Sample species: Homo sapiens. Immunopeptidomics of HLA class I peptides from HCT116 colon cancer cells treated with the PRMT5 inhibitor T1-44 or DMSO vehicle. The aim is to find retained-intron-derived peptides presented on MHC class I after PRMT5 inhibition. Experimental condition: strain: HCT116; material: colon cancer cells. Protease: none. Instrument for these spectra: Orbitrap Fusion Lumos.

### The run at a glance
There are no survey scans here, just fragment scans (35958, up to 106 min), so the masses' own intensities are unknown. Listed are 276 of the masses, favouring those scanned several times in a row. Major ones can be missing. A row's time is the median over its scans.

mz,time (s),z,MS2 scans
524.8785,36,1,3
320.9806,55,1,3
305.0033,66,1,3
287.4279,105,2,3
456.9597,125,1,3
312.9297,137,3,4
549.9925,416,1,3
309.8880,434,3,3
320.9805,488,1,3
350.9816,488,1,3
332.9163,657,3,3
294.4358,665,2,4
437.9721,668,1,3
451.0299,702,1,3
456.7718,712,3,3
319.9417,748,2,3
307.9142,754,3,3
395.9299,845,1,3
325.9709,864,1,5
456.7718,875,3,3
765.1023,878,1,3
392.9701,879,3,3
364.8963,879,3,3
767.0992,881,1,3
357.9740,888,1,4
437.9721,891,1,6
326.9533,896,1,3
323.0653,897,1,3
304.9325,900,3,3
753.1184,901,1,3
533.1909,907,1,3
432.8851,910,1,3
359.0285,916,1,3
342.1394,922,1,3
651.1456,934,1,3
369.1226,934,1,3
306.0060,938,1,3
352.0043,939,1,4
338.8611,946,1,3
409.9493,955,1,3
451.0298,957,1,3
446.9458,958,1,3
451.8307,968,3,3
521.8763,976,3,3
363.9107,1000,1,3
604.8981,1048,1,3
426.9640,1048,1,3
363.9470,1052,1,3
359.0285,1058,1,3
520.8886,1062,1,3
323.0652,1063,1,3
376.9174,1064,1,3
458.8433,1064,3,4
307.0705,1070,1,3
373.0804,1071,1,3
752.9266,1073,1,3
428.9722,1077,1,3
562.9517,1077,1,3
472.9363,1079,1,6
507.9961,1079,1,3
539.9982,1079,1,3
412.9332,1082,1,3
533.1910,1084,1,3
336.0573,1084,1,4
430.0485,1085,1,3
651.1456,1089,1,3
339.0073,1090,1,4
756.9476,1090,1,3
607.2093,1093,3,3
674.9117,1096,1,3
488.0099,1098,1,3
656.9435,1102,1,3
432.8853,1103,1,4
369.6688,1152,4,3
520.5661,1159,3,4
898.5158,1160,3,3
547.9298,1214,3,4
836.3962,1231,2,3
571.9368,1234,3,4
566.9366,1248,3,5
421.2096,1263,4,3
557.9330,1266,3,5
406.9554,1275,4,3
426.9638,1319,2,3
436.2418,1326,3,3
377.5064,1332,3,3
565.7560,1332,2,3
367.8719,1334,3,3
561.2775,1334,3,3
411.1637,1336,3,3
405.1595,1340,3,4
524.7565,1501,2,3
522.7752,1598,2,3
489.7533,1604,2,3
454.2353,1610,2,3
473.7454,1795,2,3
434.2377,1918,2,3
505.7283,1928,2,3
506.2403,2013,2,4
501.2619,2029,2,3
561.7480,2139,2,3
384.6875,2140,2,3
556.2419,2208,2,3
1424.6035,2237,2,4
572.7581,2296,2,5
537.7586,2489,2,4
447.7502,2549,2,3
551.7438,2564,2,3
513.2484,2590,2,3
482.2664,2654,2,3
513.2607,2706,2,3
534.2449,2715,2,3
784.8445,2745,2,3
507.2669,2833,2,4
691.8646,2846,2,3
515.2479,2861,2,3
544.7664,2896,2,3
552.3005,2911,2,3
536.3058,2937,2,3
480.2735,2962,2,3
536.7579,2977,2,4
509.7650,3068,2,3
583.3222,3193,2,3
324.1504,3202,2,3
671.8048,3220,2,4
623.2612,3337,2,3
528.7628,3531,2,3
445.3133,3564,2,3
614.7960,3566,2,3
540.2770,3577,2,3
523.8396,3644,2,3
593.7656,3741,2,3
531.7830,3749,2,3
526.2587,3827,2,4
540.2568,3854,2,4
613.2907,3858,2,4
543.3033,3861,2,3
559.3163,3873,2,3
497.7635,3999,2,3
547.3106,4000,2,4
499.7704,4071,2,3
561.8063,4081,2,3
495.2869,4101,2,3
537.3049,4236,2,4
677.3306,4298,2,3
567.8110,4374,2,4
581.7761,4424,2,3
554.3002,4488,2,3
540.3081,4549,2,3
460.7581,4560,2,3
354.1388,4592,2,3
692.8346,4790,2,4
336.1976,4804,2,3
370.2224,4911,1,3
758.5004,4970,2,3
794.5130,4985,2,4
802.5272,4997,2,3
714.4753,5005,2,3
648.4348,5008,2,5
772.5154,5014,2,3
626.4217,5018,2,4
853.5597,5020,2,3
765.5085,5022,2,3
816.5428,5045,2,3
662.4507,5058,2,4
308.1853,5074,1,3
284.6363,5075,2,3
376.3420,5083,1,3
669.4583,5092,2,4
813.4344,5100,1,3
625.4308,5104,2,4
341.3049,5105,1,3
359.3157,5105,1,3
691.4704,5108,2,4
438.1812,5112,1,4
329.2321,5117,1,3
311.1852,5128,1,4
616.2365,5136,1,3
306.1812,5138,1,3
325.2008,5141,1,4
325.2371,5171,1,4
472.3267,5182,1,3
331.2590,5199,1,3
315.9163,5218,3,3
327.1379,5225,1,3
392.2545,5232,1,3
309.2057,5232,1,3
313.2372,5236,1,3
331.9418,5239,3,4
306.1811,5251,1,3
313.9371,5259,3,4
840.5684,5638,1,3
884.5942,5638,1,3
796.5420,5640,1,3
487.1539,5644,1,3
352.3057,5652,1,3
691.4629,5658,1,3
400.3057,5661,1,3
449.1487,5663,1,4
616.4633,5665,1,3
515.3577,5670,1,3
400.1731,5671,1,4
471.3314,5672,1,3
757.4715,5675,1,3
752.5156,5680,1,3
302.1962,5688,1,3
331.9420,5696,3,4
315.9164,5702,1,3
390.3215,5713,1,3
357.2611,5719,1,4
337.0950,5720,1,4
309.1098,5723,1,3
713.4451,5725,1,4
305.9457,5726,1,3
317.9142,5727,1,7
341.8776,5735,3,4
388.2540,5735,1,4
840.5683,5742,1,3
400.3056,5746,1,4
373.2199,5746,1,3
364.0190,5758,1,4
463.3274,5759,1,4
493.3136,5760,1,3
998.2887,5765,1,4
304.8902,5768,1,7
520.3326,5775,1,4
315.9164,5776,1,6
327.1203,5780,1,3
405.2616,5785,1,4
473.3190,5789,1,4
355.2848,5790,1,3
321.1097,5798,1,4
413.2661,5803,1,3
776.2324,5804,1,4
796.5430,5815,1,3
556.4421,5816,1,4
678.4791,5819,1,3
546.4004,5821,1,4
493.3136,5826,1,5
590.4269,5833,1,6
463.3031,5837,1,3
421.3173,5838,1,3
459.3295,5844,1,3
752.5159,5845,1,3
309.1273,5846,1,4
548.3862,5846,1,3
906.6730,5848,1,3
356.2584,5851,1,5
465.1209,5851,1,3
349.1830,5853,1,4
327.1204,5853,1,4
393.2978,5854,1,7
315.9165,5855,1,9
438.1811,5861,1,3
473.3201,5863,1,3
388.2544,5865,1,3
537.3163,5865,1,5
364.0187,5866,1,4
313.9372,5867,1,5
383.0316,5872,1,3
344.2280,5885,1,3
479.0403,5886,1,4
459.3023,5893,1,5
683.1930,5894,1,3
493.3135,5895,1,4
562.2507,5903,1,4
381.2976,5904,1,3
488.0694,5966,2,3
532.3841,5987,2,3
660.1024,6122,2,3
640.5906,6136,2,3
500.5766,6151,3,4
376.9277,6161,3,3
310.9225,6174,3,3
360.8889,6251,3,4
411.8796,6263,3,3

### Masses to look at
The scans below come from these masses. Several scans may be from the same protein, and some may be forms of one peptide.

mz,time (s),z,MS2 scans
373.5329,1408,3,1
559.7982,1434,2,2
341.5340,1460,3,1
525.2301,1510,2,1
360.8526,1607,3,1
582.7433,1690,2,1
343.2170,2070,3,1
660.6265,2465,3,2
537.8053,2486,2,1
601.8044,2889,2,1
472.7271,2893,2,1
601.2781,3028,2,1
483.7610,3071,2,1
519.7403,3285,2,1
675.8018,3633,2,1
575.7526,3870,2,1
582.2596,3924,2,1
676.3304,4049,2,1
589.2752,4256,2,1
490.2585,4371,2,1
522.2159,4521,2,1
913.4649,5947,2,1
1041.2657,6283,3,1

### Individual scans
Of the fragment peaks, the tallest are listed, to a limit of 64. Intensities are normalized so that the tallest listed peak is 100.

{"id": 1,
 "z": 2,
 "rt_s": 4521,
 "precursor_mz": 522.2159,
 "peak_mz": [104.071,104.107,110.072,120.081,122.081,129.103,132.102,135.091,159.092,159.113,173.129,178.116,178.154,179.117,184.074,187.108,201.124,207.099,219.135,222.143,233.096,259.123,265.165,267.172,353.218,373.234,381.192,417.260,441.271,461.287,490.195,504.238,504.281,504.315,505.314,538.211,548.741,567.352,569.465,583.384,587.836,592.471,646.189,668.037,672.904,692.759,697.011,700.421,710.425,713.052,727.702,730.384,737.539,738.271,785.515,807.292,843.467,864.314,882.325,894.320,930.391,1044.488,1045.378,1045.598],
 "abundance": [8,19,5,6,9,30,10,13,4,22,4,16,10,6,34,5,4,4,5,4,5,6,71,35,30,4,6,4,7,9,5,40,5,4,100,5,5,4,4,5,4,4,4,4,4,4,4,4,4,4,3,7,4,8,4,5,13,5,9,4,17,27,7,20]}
Identified fragments: none made
ID: no confident match

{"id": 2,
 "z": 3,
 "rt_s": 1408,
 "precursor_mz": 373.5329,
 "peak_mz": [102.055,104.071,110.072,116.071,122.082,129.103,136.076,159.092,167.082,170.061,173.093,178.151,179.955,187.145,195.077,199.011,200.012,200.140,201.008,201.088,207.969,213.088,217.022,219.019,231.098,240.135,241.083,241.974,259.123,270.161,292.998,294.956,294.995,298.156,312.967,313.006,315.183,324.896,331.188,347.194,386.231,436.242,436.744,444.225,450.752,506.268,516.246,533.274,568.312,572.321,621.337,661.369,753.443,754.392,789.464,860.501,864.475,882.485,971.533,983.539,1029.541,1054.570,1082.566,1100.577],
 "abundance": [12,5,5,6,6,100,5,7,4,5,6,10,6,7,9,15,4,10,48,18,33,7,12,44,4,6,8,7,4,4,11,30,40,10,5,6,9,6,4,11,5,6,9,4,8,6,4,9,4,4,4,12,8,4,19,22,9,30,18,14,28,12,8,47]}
Identified fragments:
102.055: a1
159.092: imm(W)
201.088: y2-H2O
231.098: a2
241.083: b2-H2O
331.188: y5++
347.194: y3
386.231: y6-H2O++
444.225: internal WKE
450.752: b7++
506.268: b8-H2O++
516.246: y4-NH3
533.274: y4
568.312: b5-H2O
572.321: internal KWKE
661.369: y5
754.392: b6-H2O
789.464: y6
860.501: y7
882.485: b7-H2O
971.533: y8-H2O
1029.541: b8
ID: EEAKKWKEA [secure, 99%]

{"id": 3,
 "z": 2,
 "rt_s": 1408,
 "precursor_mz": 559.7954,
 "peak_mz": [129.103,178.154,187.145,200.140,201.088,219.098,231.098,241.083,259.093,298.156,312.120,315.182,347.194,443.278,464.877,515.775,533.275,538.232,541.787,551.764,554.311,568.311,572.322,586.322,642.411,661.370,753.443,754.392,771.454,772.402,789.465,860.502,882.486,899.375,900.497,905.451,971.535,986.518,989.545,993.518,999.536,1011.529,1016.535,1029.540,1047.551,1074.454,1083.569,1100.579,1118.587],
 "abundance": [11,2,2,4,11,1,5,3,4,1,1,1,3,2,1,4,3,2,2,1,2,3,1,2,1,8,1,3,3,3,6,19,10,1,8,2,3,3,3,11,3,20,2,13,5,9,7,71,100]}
The same neutral mass as scan 2, in a different charge state and at about the same time. Recurring here: scan 2's b8, y3, y4, y5, y6 and y7.
Identified fragments:
201.088: y2-H2O
219.098: y2
231.098: a2
241.083: b2-H2O
259.093: b2
312.120: b3-H2O
347.194: y3
443.278: internal KKW
533.275: y4
568.311: b5-H2O
572.322: internal KWKE
586.322: b5
661.370: y5
754.392: b6-H2O
771.454: y6-H2O
772.402: b6
789.465: y6
860.502: y7
882.486: b7-H2O
900.497: b7
971.535: y8-H2O
989.545: y8
1011.529: b8-H2O
1029.540: b8
1118.587: prec
ID: EEAKKWKEA [secure, 99%]

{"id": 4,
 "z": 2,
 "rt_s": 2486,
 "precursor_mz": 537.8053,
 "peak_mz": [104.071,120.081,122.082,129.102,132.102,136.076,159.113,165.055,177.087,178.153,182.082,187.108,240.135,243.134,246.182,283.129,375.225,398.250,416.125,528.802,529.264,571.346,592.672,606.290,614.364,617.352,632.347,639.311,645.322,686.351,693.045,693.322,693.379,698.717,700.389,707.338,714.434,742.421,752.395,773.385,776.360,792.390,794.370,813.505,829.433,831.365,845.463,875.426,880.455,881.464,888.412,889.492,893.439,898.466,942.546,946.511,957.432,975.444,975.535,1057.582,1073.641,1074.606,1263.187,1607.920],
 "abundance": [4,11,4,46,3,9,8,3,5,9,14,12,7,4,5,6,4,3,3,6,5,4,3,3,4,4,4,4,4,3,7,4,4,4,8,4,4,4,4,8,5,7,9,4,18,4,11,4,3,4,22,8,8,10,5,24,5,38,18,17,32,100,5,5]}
Identified fragments:
246.182: y2
375.225: y3
528.802: prec-H2O++
571.346: b5
617.352: y5
700.389: b6
829.433: b7
845.463: y7
946.511: y8
1074.606: prec
ID: KTDLLEEKV [probable, 90%]
Likely co-fragmented peptide: VSDSKQFTY/2 at m/z 537.76, with y1 182.082, b2 187.108, y2 283.129, b6 645.322, y5 686.351, y6 773.385, b7 792.390, y7 888.412, b8 893.439, y8 975.444

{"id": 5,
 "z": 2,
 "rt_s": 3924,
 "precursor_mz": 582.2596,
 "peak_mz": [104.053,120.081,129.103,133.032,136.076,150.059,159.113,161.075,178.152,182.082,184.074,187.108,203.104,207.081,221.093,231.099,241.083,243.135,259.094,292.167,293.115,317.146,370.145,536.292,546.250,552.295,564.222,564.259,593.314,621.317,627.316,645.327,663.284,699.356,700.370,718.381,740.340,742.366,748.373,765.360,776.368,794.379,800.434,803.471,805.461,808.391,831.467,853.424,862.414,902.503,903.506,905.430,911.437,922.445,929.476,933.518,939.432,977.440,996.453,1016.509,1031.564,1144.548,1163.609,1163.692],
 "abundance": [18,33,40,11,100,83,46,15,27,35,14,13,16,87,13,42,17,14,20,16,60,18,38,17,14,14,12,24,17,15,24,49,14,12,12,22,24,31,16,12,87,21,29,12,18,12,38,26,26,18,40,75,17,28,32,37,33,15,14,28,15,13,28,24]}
Identified fragments:
104.053: imm(M)
136.076: imm(Y)
150.059: y1
207.081: y2
231.099: a2
241.083: b2-H2O
259.094: b2
370.145: y3
536.292: internal YKLM
645.327: b5-H2O
742.366: y6
776.368: b6-H2O
794.379: b6
905.430: y7
939.432: b7-H2O
996.453: b8-H2O
ID: EEYKLMYGM [secure, 99%]

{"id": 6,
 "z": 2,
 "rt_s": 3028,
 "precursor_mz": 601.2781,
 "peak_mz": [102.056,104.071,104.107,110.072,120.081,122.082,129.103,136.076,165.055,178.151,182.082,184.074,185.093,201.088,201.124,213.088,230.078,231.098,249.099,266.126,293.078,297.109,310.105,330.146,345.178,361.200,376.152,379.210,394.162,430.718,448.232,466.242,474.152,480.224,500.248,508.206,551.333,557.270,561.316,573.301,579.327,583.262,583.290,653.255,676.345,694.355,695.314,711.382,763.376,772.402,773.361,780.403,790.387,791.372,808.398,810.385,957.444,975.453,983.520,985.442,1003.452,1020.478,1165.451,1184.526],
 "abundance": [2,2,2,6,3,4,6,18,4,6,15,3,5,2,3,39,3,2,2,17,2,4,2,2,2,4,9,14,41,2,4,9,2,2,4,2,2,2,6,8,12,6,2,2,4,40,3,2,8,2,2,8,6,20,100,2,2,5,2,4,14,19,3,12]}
Identified fragments:
110.072: imm(H)
136.076: imm(Y)
182.082: y1
185.093: internal PD-CO
201.124: internal IS
213.088: internal PD
230.078: internal DN
249.099: b2-NH3
266.126: b2
297.109: y2
361.200: b3-H2O
376.152: y3-H2O
379.210: b3
394.162: y3
448.232: b4-H2O
466.242: b4
508.206: y4
551.333: a5
561.316: b5-H2O
579.327: b5
676.345: b6-H2O
694.355: b6
780.403: a7
790.387: b7-H2O
791.372: b7-NH3
808.398: b7
1003.452: b9-NH3
1020.478: b9
ID: HQISLDNPDY [secure, 99%]

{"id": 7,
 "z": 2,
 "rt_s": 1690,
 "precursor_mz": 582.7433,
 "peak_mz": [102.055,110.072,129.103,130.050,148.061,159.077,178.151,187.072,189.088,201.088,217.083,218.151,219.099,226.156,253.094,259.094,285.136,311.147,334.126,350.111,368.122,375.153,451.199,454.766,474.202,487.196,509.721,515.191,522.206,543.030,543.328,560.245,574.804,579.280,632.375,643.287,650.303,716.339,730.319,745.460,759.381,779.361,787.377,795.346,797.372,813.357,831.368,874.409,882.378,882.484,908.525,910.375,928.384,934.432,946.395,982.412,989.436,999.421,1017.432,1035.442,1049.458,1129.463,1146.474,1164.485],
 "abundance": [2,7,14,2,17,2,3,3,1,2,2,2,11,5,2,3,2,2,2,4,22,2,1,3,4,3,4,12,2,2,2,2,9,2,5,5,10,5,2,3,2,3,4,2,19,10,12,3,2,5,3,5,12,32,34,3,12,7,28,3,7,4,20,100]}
Identified fragments:
102.055: imm(E)
110.072: imm(H)
130.050: y1-H2O
148.061: y1
159.077: internal DA-CO
187.072: internal DA
189.088: internal ST
201.088: y2-H2O
217.083: internal TD
219.099: y2
253.094: internal DH
285.136: internal HF
334.126: y3
350.111: b3-H2O
368.122: b3
375.153: internal STDA
487.196: a4
515.191: b4
522.206: y5
643.287: b5
650.303: y6
730.319: b6
779.361: y7-H2O
797.372: y7
813.357: b7-H2O
831.368: b7
928.384: b8-H2O
934.432: y8
946.395: b8
989.436: a9
999.421: b9-H2O
1017.432: b9
1049.458: y9
1164.485: prec
ID: DDHFKSTDAE [secure, 99%]

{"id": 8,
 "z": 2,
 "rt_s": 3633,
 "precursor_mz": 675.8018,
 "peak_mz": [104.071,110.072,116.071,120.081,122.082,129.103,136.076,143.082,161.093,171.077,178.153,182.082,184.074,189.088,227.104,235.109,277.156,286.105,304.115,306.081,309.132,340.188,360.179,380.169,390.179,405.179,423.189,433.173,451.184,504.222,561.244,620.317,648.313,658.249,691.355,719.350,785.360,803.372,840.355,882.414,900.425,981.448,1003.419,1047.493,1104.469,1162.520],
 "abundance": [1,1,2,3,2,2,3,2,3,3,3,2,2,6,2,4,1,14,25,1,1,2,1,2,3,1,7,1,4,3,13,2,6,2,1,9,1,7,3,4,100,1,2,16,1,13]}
Identified fragments:
110.072: imm(H)
120.081: imm(F)
136.076: imm(Y)
161.093: a2
171.077: b2-H2O
182.082: y1
189.088: b2
227.104: internal PE
235.109: y2-H2O
286.105: b3-H2O
304.115: b3
309.132: internal GGGH
340.188: internal PEL
390.179: y3
423.189: a4
433.173: b4-H2O
451.184: b4
504.222: y5
561.244: y6
785.360: y8-H2O
803.372: y8
882.414: y9-H2O
900.425: y9
1047.493: y10
1162.520: y11
ID: STDFPELGGGHAY [secure, 99%]

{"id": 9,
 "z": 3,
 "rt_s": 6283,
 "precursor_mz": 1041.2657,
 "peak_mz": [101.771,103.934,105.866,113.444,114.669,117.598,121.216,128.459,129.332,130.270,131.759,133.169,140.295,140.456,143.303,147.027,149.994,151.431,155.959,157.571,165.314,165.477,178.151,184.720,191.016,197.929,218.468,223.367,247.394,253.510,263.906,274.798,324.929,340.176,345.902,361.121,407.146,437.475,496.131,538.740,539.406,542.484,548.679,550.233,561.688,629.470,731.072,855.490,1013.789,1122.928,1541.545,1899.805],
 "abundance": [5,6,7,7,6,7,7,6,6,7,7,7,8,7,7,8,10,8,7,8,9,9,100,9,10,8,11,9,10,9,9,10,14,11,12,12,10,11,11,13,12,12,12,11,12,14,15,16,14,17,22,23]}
Identified fragments: none made
ID: no peptide assigned

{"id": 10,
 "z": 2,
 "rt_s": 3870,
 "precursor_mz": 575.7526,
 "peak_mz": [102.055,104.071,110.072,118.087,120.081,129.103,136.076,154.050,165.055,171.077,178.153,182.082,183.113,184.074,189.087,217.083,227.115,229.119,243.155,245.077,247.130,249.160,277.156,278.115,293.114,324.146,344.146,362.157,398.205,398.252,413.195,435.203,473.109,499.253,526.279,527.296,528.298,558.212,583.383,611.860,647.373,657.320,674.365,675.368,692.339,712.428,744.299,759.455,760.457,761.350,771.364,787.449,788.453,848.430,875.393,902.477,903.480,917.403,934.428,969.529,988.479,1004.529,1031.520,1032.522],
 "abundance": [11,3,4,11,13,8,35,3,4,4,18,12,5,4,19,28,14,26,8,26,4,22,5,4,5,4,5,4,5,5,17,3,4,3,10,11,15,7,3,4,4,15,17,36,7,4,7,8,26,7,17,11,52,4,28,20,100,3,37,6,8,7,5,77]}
Identified fragments:
102.055: imm(E)
110.072: imm(H)
136.076: imm(Y)
189.087: a2
217.083: b2
227.115: y2
413.195: y3
526.279: y4
657.320: y5
771.364: y6
917.403: y7-NH3
934.428: y7
ID: SEYNMLWHA [secure, 99%]
Likely co-fragmented peptide: RLQEFIDEV/2 at m/z 574.80, with y1 118.087, y2 247.130, y3 362.157, b3 398.252, b4 527.296, b5 674.365, b6 787.449, b7 902.477, b8 1031.520

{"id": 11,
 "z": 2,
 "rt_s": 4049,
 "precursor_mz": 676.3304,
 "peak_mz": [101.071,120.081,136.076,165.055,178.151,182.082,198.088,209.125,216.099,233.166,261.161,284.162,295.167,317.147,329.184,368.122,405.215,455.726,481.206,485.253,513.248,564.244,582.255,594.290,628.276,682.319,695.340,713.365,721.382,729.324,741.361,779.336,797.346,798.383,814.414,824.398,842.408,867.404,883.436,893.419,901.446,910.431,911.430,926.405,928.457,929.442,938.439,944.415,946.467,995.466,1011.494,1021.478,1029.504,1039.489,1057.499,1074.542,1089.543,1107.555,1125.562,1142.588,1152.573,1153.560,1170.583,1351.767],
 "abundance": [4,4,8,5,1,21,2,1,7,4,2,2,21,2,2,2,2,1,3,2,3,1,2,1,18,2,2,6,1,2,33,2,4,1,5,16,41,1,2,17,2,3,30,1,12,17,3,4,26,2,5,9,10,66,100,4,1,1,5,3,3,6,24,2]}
Identified fragments:
101.071: imm(Q)
120.081: imm(F)
136.076: imm(Y)
182.082: y1
198.088: internal SQ-H2O
216.099: internal SQ
233.166: a2
261.161: b2
295.167: y2
317.147: internal TSQ
329.184: internal SQL
368.122: internal DHD
405.215: y3-H2O
481.206: internal IDHD
485.253: a4
513.248: b4
594.290: y10-NH3++
628.276: b5
713.365: a6
741.361: b6
814.414: a7
824.398: b7-H2O
842.408: b7
901.446: a8
911.430: b8-H2O
929.442: b8
1029.504: a9
1039.489: b9-H2O
1057.499: b9
1142.588: a10
1152.573: b10-H2O
1153.560: b10-NH3
1170.583: b10
ID: FIDHDITSQLY [secure, 99%]

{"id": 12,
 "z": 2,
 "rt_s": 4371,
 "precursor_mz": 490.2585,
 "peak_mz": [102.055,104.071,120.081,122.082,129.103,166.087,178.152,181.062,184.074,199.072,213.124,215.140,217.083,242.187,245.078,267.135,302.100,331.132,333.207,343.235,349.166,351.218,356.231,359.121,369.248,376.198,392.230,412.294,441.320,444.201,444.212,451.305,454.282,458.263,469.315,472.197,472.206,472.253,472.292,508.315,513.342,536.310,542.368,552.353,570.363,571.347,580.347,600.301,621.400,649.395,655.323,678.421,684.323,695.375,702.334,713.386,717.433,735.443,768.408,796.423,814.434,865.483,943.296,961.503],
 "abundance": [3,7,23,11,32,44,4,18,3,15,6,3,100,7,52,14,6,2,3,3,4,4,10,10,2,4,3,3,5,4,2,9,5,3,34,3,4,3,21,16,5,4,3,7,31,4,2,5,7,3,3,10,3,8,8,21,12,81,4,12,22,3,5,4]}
Identified fragments:
102.055: imm(E)
120.081: imm(F)
166.087: y1
215.140: internal LT
217.083: a2
242.187: internal LK
245.078: b2
267.135: y2
302.100: b3
343.235: internal KLT
356.231: internal GGLK
359.121: b4
412.294: internal GLKL
444.212: a5
472.206: b5
508.315: y4
600.301: b6
621.400: y5
678.421: y6
695.375: b7-H2O
713.386: b7
717.433: y7-H2O
735.443: y7
796.423: b8-H2O
814.434: b8
ID: DEGGLKLTF [secure, 99%]

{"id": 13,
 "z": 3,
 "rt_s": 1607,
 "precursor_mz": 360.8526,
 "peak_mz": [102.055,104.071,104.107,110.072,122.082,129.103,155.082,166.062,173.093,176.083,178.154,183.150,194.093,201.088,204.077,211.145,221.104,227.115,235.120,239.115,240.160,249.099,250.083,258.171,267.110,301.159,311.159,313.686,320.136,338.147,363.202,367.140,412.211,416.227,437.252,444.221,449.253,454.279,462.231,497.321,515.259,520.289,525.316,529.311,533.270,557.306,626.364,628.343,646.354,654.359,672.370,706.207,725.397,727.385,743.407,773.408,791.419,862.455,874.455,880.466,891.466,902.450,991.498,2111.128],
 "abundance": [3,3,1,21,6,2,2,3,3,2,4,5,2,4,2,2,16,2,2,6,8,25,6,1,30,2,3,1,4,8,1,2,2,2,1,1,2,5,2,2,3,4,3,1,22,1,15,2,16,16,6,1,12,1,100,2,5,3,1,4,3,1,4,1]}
Identified fragments:
102.055: imm(E)
110.072: imm(H)
173.093: a2
183.150: internal PL-CO
201.088: b2
211.145: internal PL
235.120: internal HP
239.115: internal EH-CO
249.099: internal EH-H2O
267.110: internal EH
320.136: b3-H2O
338.147: b3
363.202: y7-H2O++
444.221: internal SRAE
454.279: internal PLSR
515.259: y5-H2O
525.316: internal PLSRA
533.270: y5
628.343: y6-H2O
646.354: y6
654.359: internal PLSRAE
725.397: y7-H2O
743.407: y7
773.408: b7-H2O
791.419: b7
862.455: b8
880.466: y8
991.498: b9
ID: AEHPLSRAEA [secure, 99%]

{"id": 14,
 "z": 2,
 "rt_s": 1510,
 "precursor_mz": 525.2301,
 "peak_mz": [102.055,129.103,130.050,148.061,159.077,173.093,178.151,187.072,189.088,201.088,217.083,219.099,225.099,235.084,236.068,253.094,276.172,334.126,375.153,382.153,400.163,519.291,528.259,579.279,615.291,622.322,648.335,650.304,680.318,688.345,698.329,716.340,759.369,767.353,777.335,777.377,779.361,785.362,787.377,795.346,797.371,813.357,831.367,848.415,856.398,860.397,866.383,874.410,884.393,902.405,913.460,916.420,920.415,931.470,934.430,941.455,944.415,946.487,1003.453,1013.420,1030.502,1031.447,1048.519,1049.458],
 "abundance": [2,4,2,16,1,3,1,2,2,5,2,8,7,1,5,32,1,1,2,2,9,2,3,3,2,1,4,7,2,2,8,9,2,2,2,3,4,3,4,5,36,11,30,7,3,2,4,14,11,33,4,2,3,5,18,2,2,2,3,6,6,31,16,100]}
Relative to scan 7, this peptide measures about 115.03 Da lighter. Shared peaks include that scan's y1, y2, y3, y6, y7 and y8. Shifted by that mass: scan 7's b3 to 253.094 (b2 here), b4 to 400.163 (b3 here), b5 to 528.259 (b4 here), b6 to 615.291 (b5 here), b7 to 716.340 (b6 here).
Identified fragments:
102.055: imm(E)
130.050: y1-H2O
148.061: y1
159.077: internal DA-CO
187.072: internal DA
189.088: internal ST
201.088: y2-H2O
217.083: internal TD
219.099: y2
225.099: a2
235.084: b2-H2O
253.094: b2
276.172: internal FK
334.126: y3
375.153: internal STDA
382.153: b3-H2O
400.163: b3
528.259: b4
615.291: b5
650.304: y6
688.345: a6
698.329: b6-H2O
716.340: b6
779.361: y7-H2O
797.371: y7
813.357: b7-H2O
831.367: b7
874.410: a8
884.393: b8-H2O
902.405: b8
916.420: y8-H2O
934.430: y8
1049.458: prec
ID: DHFKSTDAE [secure, 99%]

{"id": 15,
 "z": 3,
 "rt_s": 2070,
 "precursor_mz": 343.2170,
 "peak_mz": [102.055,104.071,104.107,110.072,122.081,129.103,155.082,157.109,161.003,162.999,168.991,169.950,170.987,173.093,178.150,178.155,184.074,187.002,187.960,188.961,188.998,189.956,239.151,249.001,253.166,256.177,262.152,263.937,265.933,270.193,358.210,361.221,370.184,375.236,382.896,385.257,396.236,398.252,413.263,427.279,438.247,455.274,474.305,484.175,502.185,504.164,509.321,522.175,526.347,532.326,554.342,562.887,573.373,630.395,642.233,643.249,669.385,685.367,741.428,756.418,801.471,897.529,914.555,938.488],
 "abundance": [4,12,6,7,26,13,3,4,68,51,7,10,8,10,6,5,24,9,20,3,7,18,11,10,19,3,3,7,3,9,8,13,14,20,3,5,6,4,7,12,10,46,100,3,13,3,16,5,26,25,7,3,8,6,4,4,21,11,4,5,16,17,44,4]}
Identified fragments:
253.166: b2-NH3
270.193: b2
358.210: y3-NH3
375.236: y3
398.252: b3
427.279: a4
438.247: b4-NH3
455.274: b4
474.305: y4
526.347: a5
554.342: b5
573.373: y5
630.395: y6
741.428: y7-NH3
897.529: y8-NH3
914.555: y8
ID: IRQGVVRSL [secure, 99%]

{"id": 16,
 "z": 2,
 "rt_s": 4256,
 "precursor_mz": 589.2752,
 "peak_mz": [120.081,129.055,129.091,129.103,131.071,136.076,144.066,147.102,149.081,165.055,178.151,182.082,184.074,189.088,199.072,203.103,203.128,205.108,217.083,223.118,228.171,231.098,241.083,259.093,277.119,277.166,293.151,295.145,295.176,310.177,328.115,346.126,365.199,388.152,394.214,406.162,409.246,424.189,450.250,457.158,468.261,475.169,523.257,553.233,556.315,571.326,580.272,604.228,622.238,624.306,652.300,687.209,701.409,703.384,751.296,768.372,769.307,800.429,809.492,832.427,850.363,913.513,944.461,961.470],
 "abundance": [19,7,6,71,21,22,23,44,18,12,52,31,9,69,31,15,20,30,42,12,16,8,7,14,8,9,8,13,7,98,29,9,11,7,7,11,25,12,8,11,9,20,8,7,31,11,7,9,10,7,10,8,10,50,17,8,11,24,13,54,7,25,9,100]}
Identified fragments:
120.081: imm(F)
136.076: imm(Y)
182.082: y1
189.088: a2
199.072: b2-H2O
203.103: internal TE-CO
217.083: b2
228.171: internal VK
231.098: internal TE
241.083: internal EE-H2O
259.093: internal EE
277.119: internal EF
293.151: y2-NH3
295.145: internal FF
310.177: y2
328.115: b3-H2O
346.126: b3
388.152: internal EEF-H2O
394.214: internal FFV
406.162: internal EEF
409.246: y3
424.189: internal EFF
457.158: b4-H2O
475.169: b4
523.257: internal EFFV
553.233: internal EEFF
556.315: y4
580.272: prec-H2O++
604.228: b5-H2O
622.238: b5
703.384: y5
751.296: b6-H2O
769.307: b6
832.427: y6
850.363: b7-H2O
961.470: y7
ID: DTEEFFVKY [secure, 99%]

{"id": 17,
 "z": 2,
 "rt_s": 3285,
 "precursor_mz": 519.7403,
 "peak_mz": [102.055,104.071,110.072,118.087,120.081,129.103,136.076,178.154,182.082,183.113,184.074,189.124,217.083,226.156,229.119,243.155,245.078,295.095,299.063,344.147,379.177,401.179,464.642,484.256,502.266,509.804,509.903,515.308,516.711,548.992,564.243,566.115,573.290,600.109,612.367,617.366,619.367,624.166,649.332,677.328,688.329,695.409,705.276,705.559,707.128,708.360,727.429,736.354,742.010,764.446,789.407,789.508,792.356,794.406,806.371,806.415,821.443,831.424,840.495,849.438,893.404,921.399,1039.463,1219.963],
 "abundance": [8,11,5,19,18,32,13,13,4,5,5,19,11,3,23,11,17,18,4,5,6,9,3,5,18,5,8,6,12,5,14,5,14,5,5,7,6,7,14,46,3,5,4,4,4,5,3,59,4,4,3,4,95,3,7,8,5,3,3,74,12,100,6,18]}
Identified fragments:
102.055: imm(E)
118.087: y1
136.076: imm(Y)
217.083: a2
229.119: y2-H2O
245.078: b2
344.147: y3-H2O
401.179: b3
564.243: b4
649.332: a5
677.328: b5
792.356: b6
794.406: y6
893.404: a7
921.399: b7
ID: DERYIDEV [secure, 99%]

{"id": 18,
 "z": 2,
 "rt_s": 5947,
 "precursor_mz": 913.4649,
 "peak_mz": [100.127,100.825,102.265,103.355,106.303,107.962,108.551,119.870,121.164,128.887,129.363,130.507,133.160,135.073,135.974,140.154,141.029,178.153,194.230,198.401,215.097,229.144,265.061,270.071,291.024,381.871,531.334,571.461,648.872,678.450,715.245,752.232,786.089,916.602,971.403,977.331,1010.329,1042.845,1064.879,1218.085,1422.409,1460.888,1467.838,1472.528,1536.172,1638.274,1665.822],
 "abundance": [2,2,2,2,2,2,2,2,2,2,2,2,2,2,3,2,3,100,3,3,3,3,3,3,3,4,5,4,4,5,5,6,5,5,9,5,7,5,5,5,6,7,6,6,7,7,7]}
Identified fragments: none made
ID: unknown

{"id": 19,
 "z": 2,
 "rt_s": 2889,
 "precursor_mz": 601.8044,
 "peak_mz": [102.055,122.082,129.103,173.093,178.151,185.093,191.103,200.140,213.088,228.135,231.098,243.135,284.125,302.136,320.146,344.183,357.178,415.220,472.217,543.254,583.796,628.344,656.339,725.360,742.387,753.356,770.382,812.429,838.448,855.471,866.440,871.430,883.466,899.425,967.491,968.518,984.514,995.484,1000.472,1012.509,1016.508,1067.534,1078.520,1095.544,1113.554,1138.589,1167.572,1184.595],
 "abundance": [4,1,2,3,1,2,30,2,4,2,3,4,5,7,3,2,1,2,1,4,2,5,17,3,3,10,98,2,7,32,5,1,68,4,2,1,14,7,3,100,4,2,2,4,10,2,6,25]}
Identified fragments:
102.055: imm(E)
173.093: a2
191.103: y2
200.140: internal LN-CO
213.088: internal ET-H2O
228.135: internal LN
231.098: internal ET
243.135: internal IE
302.136: y3-H2O
320.146: y3
344.183: internal IET
357.178: internal NIE
415.220: y4-H2O
472.217: b4
543.254: b5
628.344: a6
656.339: b6
742.387: a7
753.356: b7-NH3
770.382: b7
855.471: a8
866.440: b8-NH3
883.466: b8
984.514: y9-H2O
995.484: b9-NH3
1012.509: b9
1095.544: b10-H2O
1113.554: b10
ID: AERDALNIETA [secure, 99%]

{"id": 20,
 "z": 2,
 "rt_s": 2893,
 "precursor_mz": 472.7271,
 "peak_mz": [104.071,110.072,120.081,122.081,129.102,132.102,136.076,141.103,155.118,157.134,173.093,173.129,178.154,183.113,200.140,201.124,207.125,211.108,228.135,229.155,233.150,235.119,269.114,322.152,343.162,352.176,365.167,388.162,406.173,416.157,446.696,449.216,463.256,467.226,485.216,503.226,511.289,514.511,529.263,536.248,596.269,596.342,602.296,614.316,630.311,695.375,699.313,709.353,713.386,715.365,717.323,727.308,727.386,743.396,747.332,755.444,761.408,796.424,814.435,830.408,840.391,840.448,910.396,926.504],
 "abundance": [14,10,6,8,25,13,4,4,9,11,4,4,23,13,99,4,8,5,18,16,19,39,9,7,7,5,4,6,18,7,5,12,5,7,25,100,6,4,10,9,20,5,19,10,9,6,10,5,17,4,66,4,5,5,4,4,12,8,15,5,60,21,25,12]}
Identified fragments:
110.072: imm(H)
136.076: imm(Y)
200.140: a2
207.125: internal PH-CO
211.108: b2-NH3
228.135: b2
235.119: internal PH
269.114: y2
322.152: internal PHS
343.162: b3
388.162: y3-H2O
406.173: y3
449.216: internal DVPH
485.216: y4-H2O
503.226: y4
602.296: y5
699.313: y6-H2O
717.323: y6
830.408: y7
ID: NLDVPHSY [secure, 99%]

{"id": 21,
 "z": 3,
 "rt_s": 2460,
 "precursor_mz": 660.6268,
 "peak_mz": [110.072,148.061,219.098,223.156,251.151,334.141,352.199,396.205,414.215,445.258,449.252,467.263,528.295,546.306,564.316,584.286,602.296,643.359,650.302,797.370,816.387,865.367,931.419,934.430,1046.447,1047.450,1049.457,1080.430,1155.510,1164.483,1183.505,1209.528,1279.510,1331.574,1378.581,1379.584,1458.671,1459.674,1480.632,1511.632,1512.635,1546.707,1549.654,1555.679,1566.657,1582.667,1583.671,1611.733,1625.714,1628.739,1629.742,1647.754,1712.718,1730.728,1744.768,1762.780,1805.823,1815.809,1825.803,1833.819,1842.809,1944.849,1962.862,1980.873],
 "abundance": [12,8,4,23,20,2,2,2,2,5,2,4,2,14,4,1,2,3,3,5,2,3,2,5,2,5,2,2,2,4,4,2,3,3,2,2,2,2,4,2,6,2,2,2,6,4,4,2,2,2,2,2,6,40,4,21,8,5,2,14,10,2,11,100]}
Relative to scan 7, the neutral mass is about 815.39 Da heavier. Recurring here: scan 7's y1, y2, y6, y7, y8 and y9. Moved by the same mass: that scan's b3 to 1183.505 (b10 here), b5 to 1458.671 (b12 here).
Identified fragments:
110.072: imm(H)
148.061: y1
219.098: y2
223.156: a2
251.151: b2
396.205: b3-H2O
414.215: b3
584.286: b5-H2O
602.296: b5
650.302: y6
797.370: y7
816.387: b7
865.367: y15++
931.419: b8
934.430: y8
1046.447: b9
1049.457: y9
1155.510: a10
1164.483: y10
1183.505: b10
1279.510: y11
1378.581: y12
1379.584: y12 iso1
1458.671: b12
1459.674: b12 iso1
1566.657: y14
1628.739: b14-H2O
1629.742: b14-H2O iso1
1842.809: y16
ID: HIYSTVDDDHFKSTDAE [secure, 99%]

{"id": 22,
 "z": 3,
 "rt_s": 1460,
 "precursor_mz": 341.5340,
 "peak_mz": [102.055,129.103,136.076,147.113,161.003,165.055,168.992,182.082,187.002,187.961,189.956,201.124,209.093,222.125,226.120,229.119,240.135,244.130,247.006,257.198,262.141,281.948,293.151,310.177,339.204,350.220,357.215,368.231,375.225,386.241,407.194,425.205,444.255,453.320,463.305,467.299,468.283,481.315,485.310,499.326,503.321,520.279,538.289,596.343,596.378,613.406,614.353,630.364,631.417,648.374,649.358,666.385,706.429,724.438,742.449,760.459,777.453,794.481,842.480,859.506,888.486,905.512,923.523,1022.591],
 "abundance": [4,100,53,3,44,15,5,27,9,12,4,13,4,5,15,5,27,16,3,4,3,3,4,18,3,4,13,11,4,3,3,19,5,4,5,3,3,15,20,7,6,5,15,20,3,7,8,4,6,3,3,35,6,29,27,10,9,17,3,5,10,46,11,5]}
Identified fragments:
102.055: imm(E)
136.076: imm(Y)
182.082: y1
201.124: a2
229.119: b2
244.130: internal DK
257.198: internal KK
293.151: y2-NH3
310.177: y2
339.204: b3-H2O
357.215: b3
368.231: internal EKK-H2O
386.241: internal EKK
407.194: y3-H2O
425.205: y3
467.299: b4-H2O
468.283: b4-NH3
485.310: b4
499.326: internal EKKI
520.279: y4-H2O
538.289: y4
648.374: y5-H2O
649.358: y5-NH3
666.385: y5
777.453: y6-NH3
794.481: y6
905.512: y7-H2O
923.523: y7
1022.591: prec
ID: VEKKIDKY [secure, 99%]

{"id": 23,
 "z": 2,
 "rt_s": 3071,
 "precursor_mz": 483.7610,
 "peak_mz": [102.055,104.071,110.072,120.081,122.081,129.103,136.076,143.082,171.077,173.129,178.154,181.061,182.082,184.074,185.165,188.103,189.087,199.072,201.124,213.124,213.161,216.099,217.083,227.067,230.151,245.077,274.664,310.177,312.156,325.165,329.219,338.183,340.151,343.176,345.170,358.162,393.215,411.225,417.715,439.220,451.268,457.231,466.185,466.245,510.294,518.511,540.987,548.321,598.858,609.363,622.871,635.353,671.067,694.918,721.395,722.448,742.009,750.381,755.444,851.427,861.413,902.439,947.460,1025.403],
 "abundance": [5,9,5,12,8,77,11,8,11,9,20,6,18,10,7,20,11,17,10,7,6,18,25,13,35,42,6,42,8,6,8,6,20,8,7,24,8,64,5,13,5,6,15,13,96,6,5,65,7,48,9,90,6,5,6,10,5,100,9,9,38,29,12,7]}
Identified fragments:
102.055: a1
136.076: imm(Y)
182.082: y1
217.083: a2
227.067: b2-H2O
245.077: b2
310.177: y2
329.219: internal VTK
340.151: b3-H2O
358.162: b3
393.215: y3-H2O
411.225: y3
439.220: b4-H2O
457.231: b4
510.294: y4
609.363: y5
722.448: y6
ID: EDLVVTKY [secure, 99%]

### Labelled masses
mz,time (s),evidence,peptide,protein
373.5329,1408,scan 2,EEAKKWKEA,TBC1D31
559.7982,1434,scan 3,EEAKKWKEA,TBC1D31
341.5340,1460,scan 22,VEKKIDKY,RPL13A
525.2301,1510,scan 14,DHFKSTDAE,RPA2
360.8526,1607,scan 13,AEHPLSRAEA,URB1
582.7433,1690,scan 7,DDHFKSTDAE,RPA2
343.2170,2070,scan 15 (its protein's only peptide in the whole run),IRQGVVRSL,DCP1B (rests on one peptide)
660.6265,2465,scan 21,HIYSTVDDDHFKSTDAE,RPA2
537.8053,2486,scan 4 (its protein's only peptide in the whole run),KTDLLEEKV,GNA13 (rests on one peptide)
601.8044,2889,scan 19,AERDALNIETA,ANXA2 (or a close relative)
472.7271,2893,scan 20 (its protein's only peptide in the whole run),NLDVPHSY,PDCD4 (rests on one peptide)
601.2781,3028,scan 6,HQISLDNPDY,EGFR
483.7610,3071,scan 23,EDLVVTKY,PA2G4
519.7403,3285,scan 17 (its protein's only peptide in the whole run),DERYIDEV,CACNA2D2 (rests on one peptide)
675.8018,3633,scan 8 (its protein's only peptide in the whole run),STDFPELGGGHAY,ROR2 (rests on one peptide)
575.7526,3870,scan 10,SEYNMLWHA,RIOK3
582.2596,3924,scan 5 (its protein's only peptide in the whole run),EEYKLMYGM,TRAPPC1 (rests on one peptide)
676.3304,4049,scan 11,FIDHDITSQLY,TBC1D31
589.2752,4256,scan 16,DTEEFFVKY,CHD9
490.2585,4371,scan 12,DEGGLKLTF,CHD9
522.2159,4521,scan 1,not assigned,-
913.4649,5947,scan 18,not assigned,-
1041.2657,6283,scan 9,not assigned,-

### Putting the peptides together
- Scans 2, 3 and 11: 2 peptides of TBC1 domain family member 31 (TBC1D31, Q96DN5). These scans cover residues 560-570 and 941-949 of its 1066 residues.
- Scans 7, 14 and 21: 3 peptides of Replication protein A 32 kDa subunit (RPA2, P15927). These scans cover residues 254-270 of its 270 residues.
- Scans 12 and 16: 2 peptides of Chromodomain-helicase-DNA-binding protein 9 (CHD9, Q3L8U1). These scans cover residues 712-720 and 2351-2359 of its 2897 residues.